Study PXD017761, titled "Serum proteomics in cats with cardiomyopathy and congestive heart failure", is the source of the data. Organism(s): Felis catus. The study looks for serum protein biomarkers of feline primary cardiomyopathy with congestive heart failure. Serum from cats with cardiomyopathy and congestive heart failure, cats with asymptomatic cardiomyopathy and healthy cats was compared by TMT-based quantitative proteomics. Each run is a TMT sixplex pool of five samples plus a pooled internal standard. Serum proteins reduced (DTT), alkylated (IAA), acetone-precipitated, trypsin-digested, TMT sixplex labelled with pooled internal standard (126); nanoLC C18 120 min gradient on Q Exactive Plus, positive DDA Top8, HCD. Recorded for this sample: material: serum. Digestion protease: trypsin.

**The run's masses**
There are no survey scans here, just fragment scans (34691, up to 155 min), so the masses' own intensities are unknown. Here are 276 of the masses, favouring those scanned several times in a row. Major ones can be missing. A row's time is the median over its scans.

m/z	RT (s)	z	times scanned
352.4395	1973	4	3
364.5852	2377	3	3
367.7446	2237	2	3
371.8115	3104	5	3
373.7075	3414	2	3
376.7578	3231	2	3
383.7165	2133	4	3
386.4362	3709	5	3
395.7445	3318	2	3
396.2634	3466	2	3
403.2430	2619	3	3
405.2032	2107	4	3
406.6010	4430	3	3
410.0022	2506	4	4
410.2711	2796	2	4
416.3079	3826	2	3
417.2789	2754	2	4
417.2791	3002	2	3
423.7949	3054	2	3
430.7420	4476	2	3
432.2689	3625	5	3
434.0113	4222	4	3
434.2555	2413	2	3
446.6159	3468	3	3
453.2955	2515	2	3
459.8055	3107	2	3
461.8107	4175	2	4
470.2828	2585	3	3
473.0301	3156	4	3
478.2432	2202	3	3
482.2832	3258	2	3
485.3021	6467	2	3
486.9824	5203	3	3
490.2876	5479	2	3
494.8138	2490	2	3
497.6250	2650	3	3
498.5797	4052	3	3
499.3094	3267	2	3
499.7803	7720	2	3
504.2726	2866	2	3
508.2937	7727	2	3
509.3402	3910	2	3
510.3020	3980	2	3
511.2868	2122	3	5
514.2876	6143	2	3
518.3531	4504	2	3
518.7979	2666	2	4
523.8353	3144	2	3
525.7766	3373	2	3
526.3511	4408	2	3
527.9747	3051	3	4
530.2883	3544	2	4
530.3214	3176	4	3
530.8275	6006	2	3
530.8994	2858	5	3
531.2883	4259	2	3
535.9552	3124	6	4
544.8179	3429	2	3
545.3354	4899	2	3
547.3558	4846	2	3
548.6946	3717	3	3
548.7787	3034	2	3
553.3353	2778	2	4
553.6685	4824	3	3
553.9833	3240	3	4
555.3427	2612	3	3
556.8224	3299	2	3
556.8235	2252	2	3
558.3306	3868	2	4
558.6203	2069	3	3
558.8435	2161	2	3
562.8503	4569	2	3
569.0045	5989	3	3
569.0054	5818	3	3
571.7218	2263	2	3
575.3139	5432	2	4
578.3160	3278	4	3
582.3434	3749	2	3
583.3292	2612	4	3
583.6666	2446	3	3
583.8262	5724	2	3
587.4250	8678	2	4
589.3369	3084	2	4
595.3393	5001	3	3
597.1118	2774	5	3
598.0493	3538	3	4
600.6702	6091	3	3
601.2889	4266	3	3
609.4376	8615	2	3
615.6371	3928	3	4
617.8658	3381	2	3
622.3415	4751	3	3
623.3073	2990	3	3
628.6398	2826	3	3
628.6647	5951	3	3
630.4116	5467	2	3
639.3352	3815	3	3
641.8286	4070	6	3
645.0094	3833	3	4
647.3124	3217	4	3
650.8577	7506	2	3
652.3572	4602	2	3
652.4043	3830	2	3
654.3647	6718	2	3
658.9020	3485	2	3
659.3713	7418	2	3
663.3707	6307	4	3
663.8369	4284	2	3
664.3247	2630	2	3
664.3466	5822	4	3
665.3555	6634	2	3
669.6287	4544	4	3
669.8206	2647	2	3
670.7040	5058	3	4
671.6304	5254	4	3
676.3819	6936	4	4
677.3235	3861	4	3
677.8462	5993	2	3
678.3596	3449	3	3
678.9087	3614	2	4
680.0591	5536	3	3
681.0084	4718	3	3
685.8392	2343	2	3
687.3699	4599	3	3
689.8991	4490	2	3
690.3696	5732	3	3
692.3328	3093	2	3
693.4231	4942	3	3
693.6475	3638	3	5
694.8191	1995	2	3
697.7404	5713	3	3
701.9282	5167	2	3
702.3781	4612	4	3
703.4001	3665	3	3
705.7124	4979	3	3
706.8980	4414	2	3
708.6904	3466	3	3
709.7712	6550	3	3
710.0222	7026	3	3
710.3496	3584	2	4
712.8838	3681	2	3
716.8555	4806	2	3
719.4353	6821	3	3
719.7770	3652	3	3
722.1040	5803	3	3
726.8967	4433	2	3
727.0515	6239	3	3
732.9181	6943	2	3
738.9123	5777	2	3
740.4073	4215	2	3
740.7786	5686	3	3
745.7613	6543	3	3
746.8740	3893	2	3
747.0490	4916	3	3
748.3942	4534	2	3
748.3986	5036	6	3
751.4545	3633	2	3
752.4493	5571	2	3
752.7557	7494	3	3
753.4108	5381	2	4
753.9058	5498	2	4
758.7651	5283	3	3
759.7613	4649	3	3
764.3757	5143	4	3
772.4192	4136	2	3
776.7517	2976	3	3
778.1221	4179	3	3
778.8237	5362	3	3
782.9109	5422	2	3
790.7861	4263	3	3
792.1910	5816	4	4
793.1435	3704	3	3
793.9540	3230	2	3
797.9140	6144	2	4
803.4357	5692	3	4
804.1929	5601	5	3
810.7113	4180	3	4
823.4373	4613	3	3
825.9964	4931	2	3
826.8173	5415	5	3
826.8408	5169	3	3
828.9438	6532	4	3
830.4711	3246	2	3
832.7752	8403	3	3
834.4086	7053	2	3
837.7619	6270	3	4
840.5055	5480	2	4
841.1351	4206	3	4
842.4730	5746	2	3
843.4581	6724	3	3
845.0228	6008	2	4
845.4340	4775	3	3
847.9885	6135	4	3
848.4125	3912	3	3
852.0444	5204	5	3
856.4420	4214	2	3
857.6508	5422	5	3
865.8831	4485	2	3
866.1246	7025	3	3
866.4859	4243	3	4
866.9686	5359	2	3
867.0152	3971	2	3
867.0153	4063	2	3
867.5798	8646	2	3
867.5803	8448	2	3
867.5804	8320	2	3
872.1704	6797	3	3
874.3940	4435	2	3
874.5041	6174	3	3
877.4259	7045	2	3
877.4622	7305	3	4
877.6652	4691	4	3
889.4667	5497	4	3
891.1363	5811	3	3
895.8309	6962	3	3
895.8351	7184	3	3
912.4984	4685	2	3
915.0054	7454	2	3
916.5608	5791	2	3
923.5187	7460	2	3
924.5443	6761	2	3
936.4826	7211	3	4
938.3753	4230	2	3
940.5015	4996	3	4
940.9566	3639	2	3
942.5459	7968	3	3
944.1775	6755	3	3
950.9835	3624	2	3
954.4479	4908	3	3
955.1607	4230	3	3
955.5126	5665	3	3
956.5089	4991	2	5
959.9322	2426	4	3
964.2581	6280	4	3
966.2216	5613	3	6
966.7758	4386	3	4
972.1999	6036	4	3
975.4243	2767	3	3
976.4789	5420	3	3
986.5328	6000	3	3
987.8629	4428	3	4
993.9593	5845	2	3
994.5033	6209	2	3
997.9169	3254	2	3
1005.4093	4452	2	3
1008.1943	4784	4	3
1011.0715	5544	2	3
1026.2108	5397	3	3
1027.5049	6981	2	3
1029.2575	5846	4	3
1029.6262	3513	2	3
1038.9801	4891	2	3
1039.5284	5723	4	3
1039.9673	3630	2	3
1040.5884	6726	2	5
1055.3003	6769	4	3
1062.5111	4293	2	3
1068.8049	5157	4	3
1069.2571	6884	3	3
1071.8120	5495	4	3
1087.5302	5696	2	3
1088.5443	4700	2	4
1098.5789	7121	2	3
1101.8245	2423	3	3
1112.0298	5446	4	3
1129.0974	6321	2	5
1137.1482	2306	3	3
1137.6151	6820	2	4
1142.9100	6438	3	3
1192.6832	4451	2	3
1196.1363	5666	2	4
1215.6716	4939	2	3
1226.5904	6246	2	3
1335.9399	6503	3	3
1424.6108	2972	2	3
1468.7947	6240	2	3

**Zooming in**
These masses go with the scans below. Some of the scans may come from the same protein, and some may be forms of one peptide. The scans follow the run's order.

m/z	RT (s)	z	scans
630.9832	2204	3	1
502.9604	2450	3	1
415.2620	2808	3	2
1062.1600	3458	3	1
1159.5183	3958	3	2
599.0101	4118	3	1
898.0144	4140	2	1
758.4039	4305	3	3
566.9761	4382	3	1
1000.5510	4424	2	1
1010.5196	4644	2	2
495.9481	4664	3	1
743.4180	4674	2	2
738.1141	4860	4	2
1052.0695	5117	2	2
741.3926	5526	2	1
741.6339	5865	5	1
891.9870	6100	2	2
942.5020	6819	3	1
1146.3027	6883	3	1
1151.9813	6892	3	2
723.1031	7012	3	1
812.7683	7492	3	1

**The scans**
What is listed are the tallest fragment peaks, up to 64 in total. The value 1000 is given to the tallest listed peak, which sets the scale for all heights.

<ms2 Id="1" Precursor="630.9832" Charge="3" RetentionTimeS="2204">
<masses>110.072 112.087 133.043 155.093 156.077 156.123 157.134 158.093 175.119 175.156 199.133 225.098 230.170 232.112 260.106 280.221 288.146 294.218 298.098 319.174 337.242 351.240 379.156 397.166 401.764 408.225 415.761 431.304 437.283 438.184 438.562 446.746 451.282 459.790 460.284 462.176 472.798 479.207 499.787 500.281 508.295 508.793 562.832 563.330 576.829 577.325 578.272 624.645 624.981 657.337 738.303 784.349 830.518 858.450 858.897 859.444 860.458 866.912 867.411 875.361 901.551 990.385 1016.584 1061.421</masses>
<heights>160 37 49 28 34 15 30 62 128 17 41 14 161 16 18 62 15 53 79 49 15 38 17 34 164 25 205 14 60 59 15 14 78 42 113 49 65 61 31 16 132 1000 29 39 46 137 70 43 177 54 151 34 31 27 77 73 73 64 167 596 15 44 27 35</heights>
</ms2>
Peptide: (tmt)-K(tmt)NEAN(deam)HC(cam)VC(cam)GSR - 0.99
From: Pregnancy zone protein-like (PZP, A0ABI7YCX2)
Fragment ions:
110.07,imm(H)
112.09,imm(R-NH3)
133.04,imm(C(cam))
158.09,y1-NH3
175.12,y1
230.17,whole tag
232.11,internal C(cam)V-CO
260.11,internal C(cam)V
294.22,b1²⁺
298.10,internal HC(cam)
319.17,y3
351.24,b2²⁺
397.17,internal HC(cam)V
415.76,b3²⁺
438.18,y7²⁺
451.28,b4²⁺
462.18,y4-NH3
479.21,y4
499.79,b5-H2O²⁺
500.28,b5-NH3²⁺
508.79,b5²⁺
577.33,b6²⁺
578.27,y5
624.98,precursor-H2O³⁺
657.34,b7²⁺
738.30,y6
830.52,b3
875.36,y7
901.55,b4
990.39,y8
1016.58,b5
1061.42,y9

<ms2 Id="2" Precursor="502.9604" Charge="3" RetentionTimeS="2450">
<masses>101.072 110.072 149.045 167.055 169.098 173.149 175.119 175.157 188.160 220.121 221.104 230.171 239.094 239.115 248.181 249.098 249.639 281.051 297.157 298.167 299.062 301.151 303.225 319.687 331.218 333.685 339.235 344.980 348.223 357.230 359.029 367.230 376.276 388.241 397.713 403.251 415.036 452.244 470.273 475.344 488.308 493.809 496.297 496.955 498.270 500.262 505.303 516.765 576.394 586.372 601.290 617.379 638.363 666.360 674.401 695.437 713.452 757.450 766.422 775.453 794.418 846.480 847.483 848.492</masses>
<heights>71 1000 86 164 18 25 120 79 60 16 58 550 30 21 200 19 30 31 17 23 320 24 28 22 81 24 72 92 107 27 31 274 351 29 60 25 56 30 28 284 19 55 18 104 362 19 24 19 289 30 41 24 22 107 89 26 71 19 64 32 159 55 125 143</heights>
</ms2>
Peptide: (tmt)-HMPAQHTVK(tmt) - 0.99
From: Pregnancy zone protein-like (PZP, A0ABI7YCX2)
Fragment ions:
101.07,imm(Q)
110.07,imm(H)
169.10,internal PA
221.10,internal HT-H2O
230.17,whole tag
239.12,internal HT
249.64,b2²⁺
297.16,internal PAQ
298.17,b3²⁺
333.69,b4²⁺
339.24,a1
348.22,y4-H2O²⁺
357.23,y4²⁺
367.23,b1
376.28,y1
397.71,b5²⁺
470.27,a2
475.34,y2
496.30,y7-H2O²⁺
496.96,precursor-H2O³⁺
498.27,b2
505.30,y7²⁺
516.77,b7²⁺
576.39,y3
638.36,a4
666.36,b4
695.44,y4-H2O
713.45,y4
766.42,a5
794.42,b5

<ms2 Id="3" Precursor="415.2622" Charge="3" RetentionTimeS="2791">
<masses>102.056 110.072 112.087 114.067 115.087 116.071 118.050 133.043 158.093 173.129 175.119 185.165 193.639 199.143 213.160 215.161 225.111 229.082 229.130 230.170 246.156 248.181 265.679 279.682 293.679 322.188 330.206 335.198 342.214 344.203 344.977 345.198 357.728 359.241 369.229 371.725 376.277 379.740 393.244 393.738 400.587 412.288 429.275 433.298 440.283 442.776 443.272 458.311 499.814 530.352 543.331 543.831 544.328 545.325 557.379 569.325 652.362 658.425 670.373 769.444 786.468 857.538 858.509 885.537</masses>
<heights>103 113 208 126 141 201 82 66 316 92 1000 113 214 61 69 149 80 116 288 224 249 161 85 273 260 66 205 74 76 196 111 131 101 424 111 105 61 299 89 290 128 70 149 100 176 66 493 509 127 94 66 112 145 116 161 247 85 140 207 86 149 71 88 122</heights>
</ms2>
Peptide: (tmt)-RAETVVIAR - 0.99
From: Pregnancy zone protein-like (PZP, A0ABI7YCX2)
Fragment ions:
102.06,imm(E)
112.09,imm(R-NH3)
158.09,y1-NH3
175.12,y1
185.17,internal VI-CO
193.64,b1²⁺
199.14,internal VV
213.16,internal VI
229.13,y2-NH3
230.17,whole tag
246.16,y2
293.68,b3²⁺
335.20,b4-H2O²⁺
342.21,y3-NH3
344.20,b4²⁺
359.24,y3
393.74,b5²⁺
440.28,b2-NH3
443.27,b6²⁺
458.31,y4
499.81,b7²⁺
557.38,y5
569.33,b3-NH3
658.43,y6
670.37,b4-NH3
769.44,b5-NH3
786.47,b5
857.54,a6
858.51,y8
885.54,b6

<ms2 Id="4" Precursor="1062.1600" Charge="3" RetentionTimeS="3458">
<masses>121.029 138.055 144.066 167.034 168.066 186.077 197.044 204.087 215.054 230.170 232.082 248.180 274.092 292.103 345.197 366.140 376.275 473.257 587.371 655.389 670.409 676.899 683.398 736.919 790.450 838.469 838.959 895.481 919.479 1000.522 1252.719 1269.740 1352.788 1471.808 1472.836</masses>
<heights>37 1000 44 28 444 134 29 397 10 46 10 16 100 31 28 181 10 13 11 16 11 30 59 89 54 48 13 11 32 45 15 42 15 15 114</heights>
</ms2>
Peptide: (tmt)-DQPIPNK(tmt), glycosylated (about 1915 Da of glycan, composition uncertain) - 0.90
From: Pregnancy zone protein-like (PZP, A0ABI7YCX2)
Fragment ions:
138.06,oxonium HexNAc fragment
144.07,oxonium HexNAc fragment
168.07,oxonium HexNAc-2H2O
186.08,oxonium HexNAc-H2O
204.09,oxonium HexNAc
230.17,whole tag
345.20,b1
366.14,oxonium HexHexNAc
376.28,y1
473.26,b2
587.37,y3
683.40,b4
736.92,Y1²⁺
838.47,Y2²⁺
919.48,Y3²⁺
1000.52,Y4²⁺
1472.84,Y1

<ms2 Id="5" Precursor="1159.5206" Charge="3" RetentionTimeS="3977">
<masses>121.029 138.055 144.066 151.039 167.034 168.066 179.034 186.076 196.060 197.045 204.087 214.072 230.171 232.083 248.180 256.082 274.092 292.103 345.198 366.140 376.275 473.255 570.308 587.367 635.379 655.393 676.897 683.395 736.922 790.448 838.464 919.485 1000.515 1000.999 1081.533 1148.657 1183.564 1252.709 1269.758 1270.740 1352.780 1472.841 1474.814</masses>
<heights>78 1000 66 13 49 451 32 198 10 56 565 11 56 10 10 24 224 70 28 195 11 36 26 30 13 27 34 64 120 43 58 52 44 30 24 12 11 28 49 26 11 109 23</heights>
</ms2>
Peptide: (tmt)-DQPIPN(HexNAc4Hex5NeuAc2)K(tmt) with an M+2 precursor - 0.90
From: Pregnancy zone protein-like (PZP, A0ABI7YCX2)
Fragment ions:
138.06,oxonium HexNAc fragment
144.07,oxonium HexNAc fragment
168.07,oxonium HexNAc-2H2O
186.08,oxonium HexNAc-H2O
204.09,oxonium HexNAc
230.17,whole tag
274.09,oxonium NeuAc-H2O
292.10,oxonium NeuAc
345.20,b1
366.14,oxonium HexHexNAc
376.28,y1
473.26,b2
570.31,b3
587.37,y3
635.38,Y0²⁺
655.39,a4
683.40,b4
736.92,Y1²⁺
838.46,Y2²⁺
919.49,Y3²⁺
1000.52,Y4²⁺
1081.53,Y5²⁺
1269.76,Y0
1472.84,Y1

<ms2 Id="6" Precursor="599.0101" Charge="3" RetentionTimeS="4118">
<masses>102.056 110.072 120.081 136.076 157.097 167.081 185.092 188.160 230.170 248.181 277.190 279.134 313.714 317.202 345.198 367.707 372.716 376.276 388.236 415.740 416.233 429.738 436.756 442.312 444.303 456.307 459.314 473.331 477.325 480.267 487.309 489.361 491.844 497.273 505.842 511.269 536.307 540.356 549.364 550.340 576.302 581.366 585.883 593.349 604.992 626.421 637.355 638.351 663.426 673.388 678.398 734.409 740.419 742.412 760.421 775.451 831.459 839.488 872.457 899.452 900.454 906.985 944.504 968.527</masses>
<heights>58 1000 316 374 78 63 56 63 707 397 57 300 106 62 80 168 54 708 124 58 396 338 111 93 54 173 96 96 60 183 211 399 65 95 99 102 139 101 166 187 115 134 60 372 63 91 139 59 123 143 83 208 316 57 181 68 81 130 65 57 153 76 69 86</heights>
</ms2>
Peptide: (tmt)-SYIFVENSHIK(tmt) - 0.99
From: Pregnancy zone protein-like (PZP, A0ABI7YCX2)
Fragment ions:
102.06,imm(E)
110.07,imm(H)
120.08,imm(F)
136.08,imm(Y)
230.17,whole tag
313.71,y3²⁺
317.20,b1
376.28,y1
480.27,b2
489.36,y2
593.35,b3
626.42,y3
740.42,b4
839.49,b5
968.53,b6

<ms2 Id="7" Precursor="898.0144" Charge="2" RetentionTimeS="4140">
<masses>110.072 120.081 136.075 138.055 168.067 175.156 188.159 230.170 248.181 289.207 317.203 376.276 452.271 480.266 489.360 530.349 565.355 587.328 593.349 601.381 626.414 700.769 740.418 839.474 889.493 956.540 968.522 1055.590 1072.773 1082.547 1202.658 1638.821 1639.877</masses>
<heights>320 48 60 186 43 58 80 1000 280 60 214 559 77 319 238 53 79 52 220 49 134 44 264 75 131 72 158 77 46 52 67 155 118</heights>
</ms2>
Same neutral mass as scan 6, at another charge and at about the same time. Recurring here: scan 6's b2, b3, b4, b5, b6, y1, y2 and y3.
Peptide: (tmt)-SYIFVENSHIK(tmt) - 0.99
From: Pregnancy zone protein-like (PZP, A0ABI7YCX2)
Fragment ions:
110.07,imm(H)
120.08,imm(F)
136.08,imm(Y)
230.17,whole tag
289.21,a1
317.20,b1
376.28,y1
452.27,a2
480.27,b2
489.36,y2
565.36,a3
593.35,b3
626.41,y3
740.42,b4
839.47,b5
889.49,precursor-NH3²⁺
956.54,y6
968.52,b6
1055.59,y7
1202.66,y8

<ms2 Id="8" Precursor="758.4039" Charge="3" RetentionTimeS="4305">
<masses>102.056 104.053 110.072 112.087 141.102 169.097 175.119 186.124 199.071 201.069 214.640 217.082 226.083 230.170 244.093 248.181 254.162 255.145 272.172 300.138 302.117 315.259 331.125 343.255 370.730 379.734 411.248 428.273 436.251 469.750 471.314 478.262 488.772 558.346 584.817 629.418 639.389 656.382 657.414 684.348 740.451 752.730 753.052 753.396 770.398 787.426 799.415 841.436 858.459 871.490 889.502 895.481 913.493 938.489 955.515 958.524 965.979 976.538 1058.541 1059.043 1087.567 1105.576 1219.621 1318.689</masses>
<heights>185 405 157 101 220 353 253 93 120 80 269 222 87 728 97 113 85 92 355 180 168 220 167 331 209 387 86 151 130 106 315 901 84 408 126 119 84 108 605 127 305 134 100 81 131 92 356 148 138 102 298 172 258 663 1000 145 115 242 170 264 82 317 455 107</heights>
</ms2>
Peptide: (tmt)-IQSVTMSENVPAMVERPR - 0.99
From: Pregnancy zone protein-like (PZP, A0ABI7YCX2)
Fragment ions:
102.06,imm(E)
104.05,imm(M)
112.09,imm(R-NH3)
141.10,internal PA-CO
169.10,internal PA
175.12,y1
199.07,internal SE-H2O
214.64,y3²⁺
217.08,internal SE
226.08,internal EN-H2O
230.17,whole tag
244.09,internal EN
254.16,y2-H2O
255.15,y2-NH3
272.17,y2
300.14,internal PAM
315.26,a1
331.13,internal SEN
343.26,b1
411.25,y3-NH3
428.27,y3
469.75,y8-NH3²⁺
471.31,b2
478.26,y8²⁺
558.35,b3
584.82,y10²⁺
629.42,a4
656.38,y5
657.41,b4
684.35,internal PAMVER
740.45,b5-H2O
752.73,precursor-NH3³⁺
770.40,y6-NH3
787.43,y6
841.44,y7-NH3
858.46,y7
871.49,b6-H2O
889.50,b6
938.49,y8-NH3
955.52,y8
958.52,b7-H2O
965.98,y17²⁺
976.54,b7
1087.57,b8-H2O
1105.58,b8
1219.62,b9
1318.69,b10

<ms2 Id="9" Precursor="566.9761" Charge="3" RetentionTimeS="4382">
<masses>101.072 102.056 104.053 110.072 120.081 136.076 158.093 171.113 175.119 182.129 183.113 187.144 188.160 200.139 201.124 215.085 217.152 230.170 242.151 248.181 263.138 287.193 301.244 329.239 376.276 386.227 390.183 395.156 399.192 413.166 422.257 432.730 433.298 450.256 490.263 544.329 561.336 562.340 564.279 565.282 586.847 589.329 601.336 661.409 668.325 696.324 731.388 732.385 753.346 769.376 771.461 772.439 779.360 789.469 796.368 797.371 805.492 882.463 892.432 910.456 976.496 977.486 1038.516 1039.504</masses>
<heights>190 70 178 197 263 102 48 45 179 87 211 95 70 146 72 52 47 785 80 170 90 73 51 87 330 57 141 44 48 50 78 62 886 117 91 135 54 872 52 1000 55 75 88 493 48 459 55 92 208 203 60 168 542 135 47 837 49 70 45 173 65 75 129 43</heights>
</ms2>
Peptide: (tmt)-GYDMTIQVEGK(tmt) - 0.99
From: Pregnancy zone protein-like (PZP, A0ABI7YCX2)
Fragment ions:
101.07,imm(Q)
102.06,imm(E)
104.05,imm(M)
136.08,imm(Y)
217.15,y2²⁺
230.17,whole tag
242.15,internal IQ
287.19,b1
376.28,y1
422.26,a2
433.30,y2
450.26,b2
544.33,y3-H2O
562.34,y3
565.28,b3
661.41,y4
668.33,a4
696.32,b4
769.38,a5
771.46,y5-H2O
772.44,y5-NH3
779.36,b5-H2O
789.47,y5
797.37,b5
882.46,a6
910.46,b6
1038.52,b7

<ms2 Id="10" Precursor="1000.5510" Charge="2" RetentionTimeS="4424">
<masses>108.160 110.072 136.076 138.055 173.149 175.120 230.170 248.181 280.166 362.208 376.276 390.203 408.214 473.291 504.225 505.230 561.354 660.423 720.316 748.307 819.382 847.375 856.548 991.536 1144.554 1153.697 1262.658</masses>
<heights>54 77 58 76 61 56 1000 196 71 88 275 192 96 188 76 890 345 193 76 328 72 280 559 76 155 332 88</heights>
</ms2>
Peptide: (tmt)-C(cam)N(deam)NEVPTVPVVGQK(tmt) - 0.98
From: Pregnancy zone protein-like (PZP, A0ABI7YCX2)
Fragment ions:
230.17,whole tag
362.21,a1
376.28,y1
390.20,b1
505.23,b2
561.35,y3
660.42,y4
720.32,a4
748.31,b4
819.38,a5
847.38,b5
856.55,y6
991.54,precursor-H2O²⁺
1144.55,b8
1153.70,y9

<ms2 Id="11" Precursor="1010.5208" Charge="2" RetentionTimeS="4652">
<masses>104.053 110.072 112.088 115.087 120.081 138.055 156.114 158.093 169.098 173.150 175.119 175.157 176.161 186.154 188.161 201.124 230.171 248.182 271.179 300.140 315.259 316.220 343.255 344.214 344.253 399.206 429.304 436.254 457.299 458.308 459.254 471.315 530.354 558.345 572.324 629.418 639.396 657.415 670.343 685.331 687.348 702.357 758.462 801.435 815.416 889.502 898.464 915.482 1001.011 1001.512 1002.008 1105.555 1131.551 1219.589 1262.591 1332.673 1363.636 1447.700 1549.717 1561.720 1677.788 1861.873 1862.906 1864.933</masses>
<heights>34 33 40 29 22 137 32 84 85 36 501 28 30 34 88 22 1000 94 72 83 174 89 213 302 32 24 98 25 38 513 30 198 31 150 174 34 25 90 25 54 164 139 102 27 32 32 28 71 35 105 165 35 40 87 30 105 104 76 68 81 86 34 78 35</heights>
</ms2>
Compared with scan 8, this peptide measures about 253.16 Da lighter. Shared peaks include scan 8's b1, b2, b3, b4, b6 and y1. Shifted by that mass: scan 8's y8 to 702.36 (y6 here).
Peptide: (tmt)-IQSVTMSENVPAMVER - 0.99
From: Pregnancy zone protein-like (PZP, A0ABI7YCX2)
Fragment ions:
104.05,imm(M)
112.09,imm(R-NH3)
158.09,y1-NH3
175.12,y1
230.17,whole tag
300.14,internal PAM
315.26,a1
343.26,b1
399.21,internal VPAM
471.32,b2
530.35,a3
558.35,b3
629.42,a4
639.40,b4-H2O
657.42,b4
685.33,y6-NH3
702.36,y6
758.46,b5
801.44,y7
889.50,b6
915.48,y8
1001.51,precursor-H2O²⁺
1002.01,precursor-NH3²⁺
1131.55,y10
1262.59,y11
1363.64,y12
1549.72,y14
1677.79,y15

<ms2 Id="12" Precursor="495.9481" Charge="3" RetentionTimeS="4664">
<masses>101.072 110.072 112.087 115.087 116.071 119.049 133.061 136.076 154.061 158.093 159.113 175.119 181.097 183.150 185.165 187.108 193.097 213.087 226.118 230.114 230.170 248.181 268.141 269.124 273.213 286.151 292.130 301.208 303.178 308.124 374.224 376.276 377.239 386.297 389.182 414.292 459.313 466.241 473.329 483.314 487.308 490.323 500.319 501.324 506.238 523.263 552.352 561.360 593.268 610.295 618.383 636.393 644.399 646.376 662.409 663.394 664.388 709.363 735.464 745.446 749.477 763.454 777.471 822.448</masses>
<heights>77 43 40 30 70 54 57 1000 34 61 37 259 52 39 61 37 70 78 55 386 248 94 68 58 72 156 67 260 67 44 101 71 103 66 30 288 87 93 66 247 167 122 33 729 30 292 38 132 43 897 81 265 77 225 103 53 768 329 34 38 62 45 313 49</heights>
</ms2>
Peptide: (tmt)-AISYLVSGYQR - 0.99
From: Pregnancy zone protein-like (PZP, A0ABI7YCX2)
Fragment ions:
101.07,imm(Q)
112.09,imm(R-NH3)
136.08,imm(Y)
158.09,y1-NH3
159.11,internal VS-CO
175.12,y1
187.11,internal VS
230.17,whole tag
273.21,a1
286.15,y2-NH3
292.13,internal YQ
301.21,b1
303.18,y2
308.12,internal SGY
386.30,a2
414.29,b2
466.24,y3
473.33,a3
483.31,b3-H2O
501.32,b3
506.24,y4-NH3
523.26,y4
593.27,y5-NH3
610.30,y5
636.39,a4
646.38,b4-H2O
664.39,b4
709.36,y6
749.48,a5
777.47,b5
822.45,y7

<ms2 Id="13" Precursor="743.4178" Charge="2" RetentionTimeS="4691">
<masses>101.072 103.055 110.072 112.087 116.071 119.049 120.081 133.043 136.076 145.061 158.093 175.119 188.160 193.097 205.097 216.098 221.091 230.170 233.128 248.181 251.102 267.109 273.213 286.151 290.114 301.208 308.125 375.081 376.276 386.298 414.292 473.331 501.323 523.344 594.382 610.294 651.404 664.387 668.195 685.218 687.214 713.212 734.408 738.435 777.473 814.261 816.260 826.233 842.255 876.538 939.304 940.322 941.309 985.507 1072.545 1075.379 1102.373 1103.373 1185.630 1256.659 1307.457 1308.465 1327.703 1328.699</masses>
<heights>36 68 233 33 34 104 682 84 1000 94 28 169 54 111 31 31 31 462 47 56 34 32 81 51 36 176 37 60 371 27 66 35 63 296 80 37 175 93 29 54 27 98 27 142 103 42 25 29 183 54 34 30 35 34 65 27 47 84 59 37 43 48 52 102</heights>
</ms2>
The same neutral mass as scan 12, in a different charge state and at about the same time. Recurring here: scan 12's b1, b2, b3, b4, b5, y1 and y5.
Peptide: (tmt)-AISYLVSGYQR - 0.99
From: Pregnancy zone protein-like (PZP, A0ABI7YCX2)
Fragment ions:
101.07,imm(Q)
112.09,imm(R-NH3)
136.08,imm(Y)
158.09,y1-NH3
175.12,y1
230.17,whole tag
273.21,a1
286.15,y2-NH3
290.11,internal SGY-H2O
301.21,b1
308.13,internal SGY
386.30,a2
414.29,b2
473.33,a3
501.32,b3
610.29,y5
664.39,b4
734.41,precursor-H2O²⁺
777.47,b5
876.54,b6
985.51,y8
1072.55,y9
1185.63,y10

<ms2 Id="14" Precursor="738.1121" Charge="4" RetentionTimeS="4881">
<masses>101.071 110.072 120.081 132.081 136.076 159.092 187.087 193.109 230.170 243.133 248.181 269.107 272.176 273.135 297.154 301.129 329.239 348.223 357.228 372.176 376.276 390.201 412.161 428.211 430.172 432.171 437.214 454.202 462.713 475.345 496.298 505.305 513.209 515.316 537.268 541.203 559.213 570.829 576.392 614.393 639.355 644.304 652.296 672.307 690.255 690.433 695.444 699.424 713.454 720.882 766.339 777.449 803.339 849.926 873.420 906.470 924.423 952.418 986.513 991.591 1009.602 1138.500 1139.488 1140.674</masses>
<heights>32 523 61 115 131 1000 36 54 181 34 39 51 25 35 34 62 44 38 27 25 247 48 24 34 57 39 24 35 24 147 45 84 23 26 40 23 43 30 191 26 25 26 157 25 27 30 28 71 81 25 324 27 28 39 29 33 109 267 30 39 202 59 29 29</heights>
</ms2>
Against scan 2, this peptide measures about 1442.56 Da heavier. The peaks in common include that scan's y1, y2, y3, y4, y4²⁺ and y7²⁺.
Peptide: (tmt)-C(cam)FDNWWLEEYHMPAQHTVK(tmt) - 0.99
From: Pregnancy zone protein-like (PZP, A0ABI7YCX2)
Fragment ions:
101.07,imm(Q)
110.07,imm(H)
120.08,imm(F)
136.08,imm(Y)
159.09,imm(W)
230.17,whole tag
243.13,internal LE
269.11,internal HM
273.14,internal NW-CO
297.15,internal PAQ
301.13,internal NW
348.22,y4-H2O²⁺
357.23,y4²⁺
372.18,internal LEE
376.28,y1
390.20,b1
412.16,internal EYH-H2O
430.17,internal EYH
432.17,internal YHM
475.35,y2
496.30,y7-H2O²⁺
505.31,y7²⁺
537.27,b2
559.21,internal EEYH
570.83,y8²⁺
576.39,y3
639.36,y9²⁺
652.30,b3
695.44,y4-H2O
713.45,y4
720.88,y10²⁺
766.34,b4
849.93,y12²⁺
906.47,y13²⁺
924.42,a5
952.42,b5
991.59,y7-H2O
1009.60,y7
1138.50,b6

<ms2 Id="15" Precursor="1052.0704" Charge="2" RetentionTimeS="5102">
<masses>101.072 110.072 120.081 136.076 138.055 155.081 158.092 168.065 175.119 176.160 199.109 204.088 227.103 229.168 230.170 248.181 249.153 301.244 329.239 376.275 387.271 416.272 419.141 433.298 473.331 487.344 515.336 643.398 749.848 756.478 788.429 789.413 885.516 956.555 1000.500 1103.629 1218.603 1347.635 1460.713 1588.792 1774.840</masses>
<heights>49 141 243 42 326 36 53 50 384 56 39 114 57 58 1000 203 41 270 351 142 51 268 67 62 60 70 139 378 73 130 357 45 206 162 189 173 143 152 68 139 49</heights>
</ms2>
Peptide: (tmt)-VSVQLEAFPDNSAELVR - 0.99
From: Pregnancy zone protein-like (PZP, A0ABI7YCX2)
Fragment ions:
101.07,imm(Q)
120.08,imm(F)
158.09,y1-NH3
175.12,y1
230.17,whole tag
301.24,a1
329.24,b1
387.27,y3
416.27,b2
487.34,a3
515.34,b3
643.40,b4
756.48,b5
788.43,y7
885.52,b6
956.56,b7
1000.50,y9
1103.63,b8
1218.60,y11
1347.64,y12
1460.71,y13
1588.79,y14

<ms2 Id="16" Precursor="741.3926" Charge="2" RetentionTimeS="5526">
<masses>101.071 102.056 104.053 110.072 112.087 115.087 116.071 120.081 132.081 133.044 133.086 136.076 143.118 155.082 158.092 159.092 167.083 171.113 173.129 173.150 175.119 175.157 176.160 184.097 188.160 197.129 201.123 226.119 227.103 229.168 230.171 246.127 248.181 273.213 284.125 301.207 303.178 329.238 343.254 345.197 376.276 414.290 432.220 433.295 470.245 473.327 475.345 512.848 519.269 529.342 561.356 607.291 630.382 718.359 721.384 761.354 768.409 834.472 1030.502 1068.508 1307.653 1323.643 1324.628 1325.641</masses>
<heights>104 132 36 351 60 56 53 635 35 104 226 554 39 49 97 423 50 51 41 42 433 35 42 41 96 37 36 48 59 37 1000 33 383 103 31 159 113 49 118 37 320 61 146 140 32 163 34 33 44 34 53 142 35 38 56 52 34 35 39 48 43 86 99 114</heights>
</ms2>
Peptide: (tmt)-ALFC(cam)LESAWR - 0.99
From: Pregnancy zone protein-like (PZP, A0ABI7YCX2)
Fragment ions:
102.06,imm(E)
112.09,imm(R-NH3)
120.08,imm(F)
133.04,imm(C(cam))
158.09,y1-NH3
159.09,imm(W)
175.12,y1
230.17,whole tag
273.21,a1
301.21,b1
414.29,b2
519.27,y4
561.36,b3
721.38,b4
834.47,b5
1068.51,y8
1307.65,b9

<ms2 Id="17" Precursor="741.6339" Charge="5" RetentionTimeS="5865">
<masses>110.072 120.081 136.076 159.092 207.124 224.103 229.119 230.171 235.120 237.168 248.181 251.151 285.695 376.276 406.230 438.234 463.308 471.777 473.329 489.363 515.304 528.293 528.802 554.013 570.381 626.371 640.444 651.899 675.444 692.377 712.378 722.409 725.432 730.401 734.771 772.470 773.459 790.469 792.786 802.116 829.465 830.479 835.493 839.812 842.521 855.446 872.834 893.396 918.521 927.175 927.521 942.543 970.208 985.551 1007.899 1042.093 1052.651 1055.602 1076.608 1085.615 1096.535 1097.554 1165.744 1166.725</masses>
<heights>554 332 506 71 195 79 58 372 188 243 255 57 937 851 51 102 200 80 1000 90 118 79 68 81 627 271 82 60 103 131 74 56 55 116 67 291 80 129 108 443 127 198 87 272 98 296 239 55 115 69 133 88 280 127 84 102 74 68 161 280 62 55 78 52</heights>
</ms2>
Peptide: (tmt)-AVDQSVLLMK(tmt)PEAELSPHLVYELLPPK(tmt) - 0.99
From: Pregnancy zone protein-like (PZP, A0ABI7YCX2)
Fragment ions:
110.07,imm(H)
136.08,imm(Y)
207.12,internal PH-CO
230.17,whole tag
235.12,internal PH
237.17,y2²⁺
251.15,internal HL
285.70,y3²⁺
376.28,y1
473.33,y2
515.30,b3
570.38,y3
712.38,b5-H2O
730.40,b5
772.47,b10²⁺
802.12,b18³⁺
829.47,b6
839.81,b19³⁺
872.83,b20³⁺
942.54,b7
970.21,b22³⁺
985.55,b14²⁺
1007.90,b23³⁺
1042.09,b15²⁺
1076.61,b16-H2O²⁺
1085.62,b16²⁺

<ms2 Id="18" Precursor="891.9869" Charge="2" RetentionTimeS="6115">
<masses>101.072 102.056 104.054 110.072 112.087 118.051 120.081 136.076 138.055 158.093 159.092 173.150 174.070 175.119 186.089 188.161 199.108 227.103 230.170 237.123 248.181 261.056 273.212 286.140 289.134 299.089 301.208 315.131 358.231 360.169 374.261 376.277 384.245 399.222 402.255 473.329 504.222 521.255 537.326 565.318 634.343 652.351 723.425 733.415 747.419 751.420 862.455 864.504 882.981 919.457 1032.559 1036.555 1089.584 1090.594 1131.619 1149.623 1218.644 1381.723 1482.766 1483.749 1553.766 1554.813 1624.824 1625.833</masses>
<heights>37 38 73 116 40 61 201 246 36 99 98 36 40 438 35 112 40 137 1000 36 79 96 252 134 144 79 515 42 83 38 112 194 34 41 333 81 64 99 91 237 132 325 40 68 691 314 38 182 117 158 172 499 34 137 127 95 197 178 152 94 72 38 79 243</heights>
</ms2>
Peptide: (tmt)-ATYSVLGDILGSAMR - 0.99
From: Pregnancy zone protein-like (PZP, A0ABI7YCX2)
Fragment ions:
104.05,imm(M)
112.09,imm(R-NH3)
136.08,imm(Y)
158.09,y1-NH3
175.12,y1
230.17,whole tag
273.21,a1
286.14,internal LGD
289.13,y2-NH3
301.21,b1
360.17,y3-NH3
374.26,a2
384.25,b2-H2O
399.22,internal LGDI
402.26,b2
504.22,y5-NH3
521.26,y5
537.33,a3
565.32,b3
634.34,y6
652.35,b4
723.43,a5
733.42,b5-H2O
747.42,y7
751.42,b5
862.46,y8
864.50,b6
882.98,precursor-H2O²⁺
919.46,y9
1032.56,y10
1036.56,b8
1131.62,y11
1149.62,b9
1218.64,y12
1381.72,y13
1482.77,y14

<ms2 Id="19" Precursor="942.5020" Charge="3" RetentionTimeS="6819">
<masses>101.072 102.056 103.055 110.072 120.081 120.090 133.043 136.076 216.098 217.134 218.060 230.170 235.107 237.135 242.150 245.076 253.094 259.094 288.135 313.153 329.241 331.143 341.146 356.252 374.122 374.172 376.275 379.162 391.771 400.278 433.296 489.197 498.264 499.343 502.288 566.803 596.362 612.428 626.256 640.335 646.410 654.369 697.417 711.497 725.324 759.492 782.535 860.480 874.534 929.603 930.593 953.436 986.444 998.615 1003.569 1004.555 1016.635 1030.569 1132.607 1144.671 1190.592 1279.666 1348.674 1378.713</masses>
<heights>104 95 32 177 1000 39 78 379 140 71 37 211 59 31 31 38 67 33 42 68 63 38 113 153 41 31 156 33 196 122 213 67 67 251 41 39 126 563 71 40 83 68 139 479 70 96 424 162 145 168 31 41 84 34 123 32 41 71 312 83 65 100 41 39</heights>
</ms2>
Peptide: (tmt)-VIGFLDEEFVVSAC(cam)GLYTYGK(tmt) - 0.99
From: Pregnancy zone protein-like (PZP, A0ABI7YCX2)
Fragment ions:
102.06,imm(E)
120.08,imm(F)
133.04,imm(C(cam))
136.08,imm(Y)
218.06,internal C(cam)G
230.17,whole tag
245.08,internal DE
259.09,internal EE
329.24,b1
331.14,internal C(cam)GL
376.28,y1
433.30,y2
499.34,b3
596.36,y3
646.41,b4
697.42,y4
759.49,b5
860.48,y5
874.53,b6
1003.57,b7
1030.57,y7
1132.61,b8
1190.59,y8
1279.67,b9
1348.67,y10

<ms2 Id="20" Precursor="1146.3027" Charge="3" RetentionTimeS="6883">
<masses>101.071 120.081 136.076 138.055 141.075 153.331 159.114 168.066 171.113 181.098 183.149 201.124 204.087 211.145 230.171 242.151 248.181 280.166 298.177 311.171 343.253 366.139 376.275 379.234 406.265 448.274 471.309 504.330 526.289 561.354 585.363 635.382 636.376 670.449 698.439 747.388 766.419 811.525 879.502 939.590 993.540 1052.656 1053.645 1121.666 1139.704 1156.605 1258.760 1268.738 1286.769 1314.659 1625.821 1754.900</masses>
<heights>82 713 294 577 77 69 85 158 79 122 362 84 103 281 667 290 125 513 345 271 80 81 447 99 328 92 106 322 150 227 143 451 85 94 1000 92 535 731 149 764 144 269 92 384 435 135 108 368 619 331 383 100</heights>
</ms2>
Peptide: (tmt)-LQGGLIQLSFPLSVEPTLGTYNIMMQK(tmt) - 0.99
From: Pregnancy zone protein-like (PZP, A0ABI7YCX2)
Fragment ions:
101.07,imm(Q)
120.08,imm(F)
136.08,imm(Y)
171.11,internal GL
183.15,internal PL-CO
201.12,internal LS
211.15,internal PL
230.17,whole tag
242.15,internal IQ
280.17,internal PLS-H2O
298.18,internal PLS
343.25,b1
376.28,y1
471.31,b2
504.33,y2
526.29,internal PLSVE
585.36,b4
635.38,y3
670.45,a5
698.44,b5
766.42,y4
811.53,b6
879.50,y5
939.59,b7
993.54,y6
1052.66,b8
1121.67,b9-H2O
1139.70,b9
1156.61,y7
1268.74,b10-H2O
1286.77,b10
1314.66,y9
1754.90,y13

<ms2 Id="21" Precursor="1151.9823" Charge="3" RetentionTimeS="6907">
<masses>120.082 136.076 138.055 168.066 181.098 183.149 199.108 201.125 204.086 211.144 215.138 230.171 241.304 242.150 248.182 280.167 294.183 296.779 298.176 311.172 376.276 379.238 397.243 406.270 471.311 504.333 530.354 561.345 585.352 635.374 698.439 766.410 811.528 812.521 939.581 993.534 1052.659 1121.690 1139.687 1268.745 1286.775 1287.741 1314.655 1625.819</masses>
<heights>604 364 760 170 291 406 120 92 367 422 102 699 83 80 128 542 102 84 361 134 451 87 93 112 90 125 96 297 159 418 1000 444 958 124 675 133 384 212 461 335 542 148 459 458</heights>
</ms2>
Peptide: (tmt)-LQGGLIQLSFP(ox)LSVEPTLGTYNIMMQK(tmt) with an M+1 precursor - 0.45; else (tmt)-LQGGLIQLSFPLSVEP(ox)TLGTYNIMMQK(tmt) with an M+1 precursor - 0.45
From: Pregnancy zone protein-like (PZP, A0ABI7YCX2)
Fragment ions (first sequence):
120.08,imm(F)
136.08,imm(Y)
181.10,internal PT-H2O
199.11,internal PT
215.14,internal TL
230.17,whole tag
242.15,internal IQ
376.28,y1
471.31,b2
504.33,y2
585.35,b4
635.37,y3
698.44,b5
766.41,y4
811.53,b6
939.58,b7
993.53,y6
1052.66,b8
1121.69,b9-H2O
1139.69,b9
1268.75,b10-H2O
1286.78,b10
1314.66,y9

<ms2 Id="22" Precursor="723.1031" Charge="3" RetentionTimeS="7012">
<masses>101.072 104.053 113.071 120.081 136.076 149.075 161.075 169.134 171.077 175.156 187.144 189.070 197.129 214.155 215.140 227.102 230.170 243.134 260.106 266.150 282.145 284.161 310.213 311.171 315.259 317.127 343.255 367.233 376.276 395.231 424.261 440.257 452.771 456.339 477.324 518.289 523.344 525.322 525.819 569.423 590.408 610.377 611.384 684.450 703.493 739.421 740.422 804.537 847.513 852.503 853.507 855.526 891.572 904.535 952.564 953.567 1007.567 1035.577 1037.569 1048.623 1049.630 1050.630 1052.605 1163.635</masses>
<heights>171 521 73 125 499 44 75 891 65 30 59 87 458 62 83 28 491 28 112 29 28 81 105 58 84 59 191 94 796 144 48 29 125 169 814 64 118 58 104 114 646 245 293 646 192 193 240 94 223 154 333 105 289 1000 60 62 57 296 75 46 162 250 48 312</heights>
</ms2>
Peptide: (tmt)-IILDYGMQISTLLTK(tmt) - 0.99
From: Pregnancy zone protein-like (PZP, A0ABI7YCX2)
Fragment ions:
101.07,imm(Q)
104.05,imm(M)
136.08,imm(Y)
161.08,internal GM-CO
187.14,internal TL-CO
189.07,internal GM
197.13,internal TL-H2O
215.14,internal TL
230.17,whole tag
260.11,internal MQ
315.26,a1
317.13,internal GMQ
343.26,b1
376.28,y1
456.34,b2
477.32,y2
569.42,b3
590.41,y3
684.45,b4
703.49,y4
804.54,y5
847.51,b5
891.57,y6
904.54,b6
1035.58,b7
1163.64,b8

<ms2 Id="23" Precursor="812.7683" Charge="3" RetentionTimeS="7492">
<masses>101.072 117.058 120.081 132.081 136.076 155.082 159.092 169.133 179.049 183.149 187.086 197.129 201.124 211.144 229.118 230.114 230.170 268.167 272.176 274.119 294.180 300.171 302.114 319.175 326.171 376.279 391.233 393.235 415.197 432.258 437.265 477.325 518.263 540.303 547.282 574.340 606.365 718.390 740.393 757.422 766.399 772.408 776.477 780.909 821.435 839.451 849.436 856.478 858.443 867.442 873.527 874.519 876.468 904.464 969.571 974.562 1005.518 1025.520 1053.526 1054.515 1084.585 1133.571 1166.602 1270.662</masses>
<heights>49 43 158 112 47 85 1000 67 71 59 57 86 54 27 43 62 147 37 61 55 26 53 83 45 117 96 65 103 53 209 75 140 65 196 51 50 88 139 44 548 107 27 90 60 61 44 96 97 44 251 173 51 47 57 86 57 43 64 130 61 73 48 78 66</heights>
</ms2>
Peptide: (tmt)-YFPETWIWDLVPLDLSGR - 0.99
From: Pregnancy zone protein-like (PZP, A0ABI7YCX2)
Fragment ions:
120.08,imm(F)
136.08,imm(Y)
159.09,imm(W)
169.13,internal VP-CO
183.15,internal PL-CO
197.13,internal VP
201.12,internal LS
211.14,internal PL
229.12,internal DL
230.17,whole tag
272.18,internal WI-CO
274.12,internal WD-CO
300.17,internal WI
302.11,internal WD
319.18,y3
326.17,internal PLD
393.24,b1
415.20,internal IWD
432.26,y4
540.30,b2
547.28,y5
740.39,y7-NH3
757.42,y7
766.40,b4
839.45,y8-NH3
849.44,b5-H2O
856.48,y8
867.44,b5
969.57,y9
1053.53,b6
1084.59,y10
1166.60,b7
1270.66,y11

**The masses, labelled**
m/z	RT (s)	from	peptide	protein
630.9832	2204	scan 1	(tmt)-K(tmt)NEAN(deam)HC(cam)VC(cam)GSR	PZP
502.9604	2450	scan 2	(tmt)-HMPAQHTVK(tmt)	PZP
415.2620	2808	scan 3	(tmt)-RAETVVIAR	PZP
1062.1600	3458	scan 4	(tmt)-DQPIPNK(tmt) plus an N-glycan near 1915 Da; its composition is open	PZP
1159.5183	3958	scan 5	(tmt)-DQPIPN(HexNAc4Hex5NeuAc2)K(tmt) with an M+2 precursor	PZP
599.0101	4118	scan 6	(tmt)-SYIFVENSHIK(tmt)	PZP
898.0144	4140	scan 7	(tmt)-SYIFVENSHIK(tmt)	PZP
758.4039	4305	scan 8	(tmt)-IQSVTMSENVPAMVERPR	PZP
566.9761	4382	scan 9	(tmt)-GYDMTIQVEGK(tmt)	PZP
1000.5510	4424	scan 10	(tmt)-C(cam)N(deam)NEVPTVPVVGQK(tmt)	PZP
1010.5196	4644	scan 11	(tmt)-IQSVTMSENVPAMVER	PZP
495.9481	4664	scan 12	(tmt)-AISYLVSGYQR	PZP
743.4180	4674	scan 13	(tmt)-AISYLVSGYQR	PZP
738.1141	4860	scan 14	(tmt)-C(cam)FDNWWLEEYHMPAQHTVK(tmt)	PZP
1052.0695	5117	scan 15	(tmt)-VSVQLEAFPDNSAELVR	PZP
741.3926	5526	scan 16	(tmt)-ALFC(cam)LESAWR	PZP
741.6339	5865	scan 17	(tmt)-AVDQSVLLMK(tmt)PEAELSPHLVYELLPPK(tmt)	PZP
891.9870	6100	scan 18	(tmt)-ATYSVLGDILGSAMR	PZP
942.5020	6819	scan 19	(tmt)-VIGFLDEEFVVSAC(cam)GLYTYGK(tmt)	PZP
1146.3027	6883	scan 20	(tmt)-LQGGLIQLSFPLSVEPTLGTYNIMMQK(tmt)	PZP
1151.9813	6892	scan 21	(tmt)-LQGGLIQLSFP(ox)LSVEPTLGTYNIMMQK(tmt) with an M+1 precursor (site uncertain)	PZP
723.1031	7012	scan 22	(tmt)-IILDYGMQISTLLTK(tmt)	PZP
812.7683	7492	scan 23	(tmt)-YFPETWIWDLVPLDLSGR	PZP

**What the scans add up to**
- Scans 1, 2, 3, 4, 5, 6, 7, 8, 9, 10, 11, 12, 13, 14, 15, 16, 17, 18, 19, 20, 21, 22 and 23: 19 peptides of Pregnancy zone protein-like (PZP, A0ABI7YCX2). These scans cover residues 61-75, 121-129, 180-206, 235-255, 313-323, 374-380, 429-447, 597-623, 717-734, 741-758, 831-859, 890-903, 953-967, 1011-1021, 1061-1071 and 1131-1140 of its 1485 residues.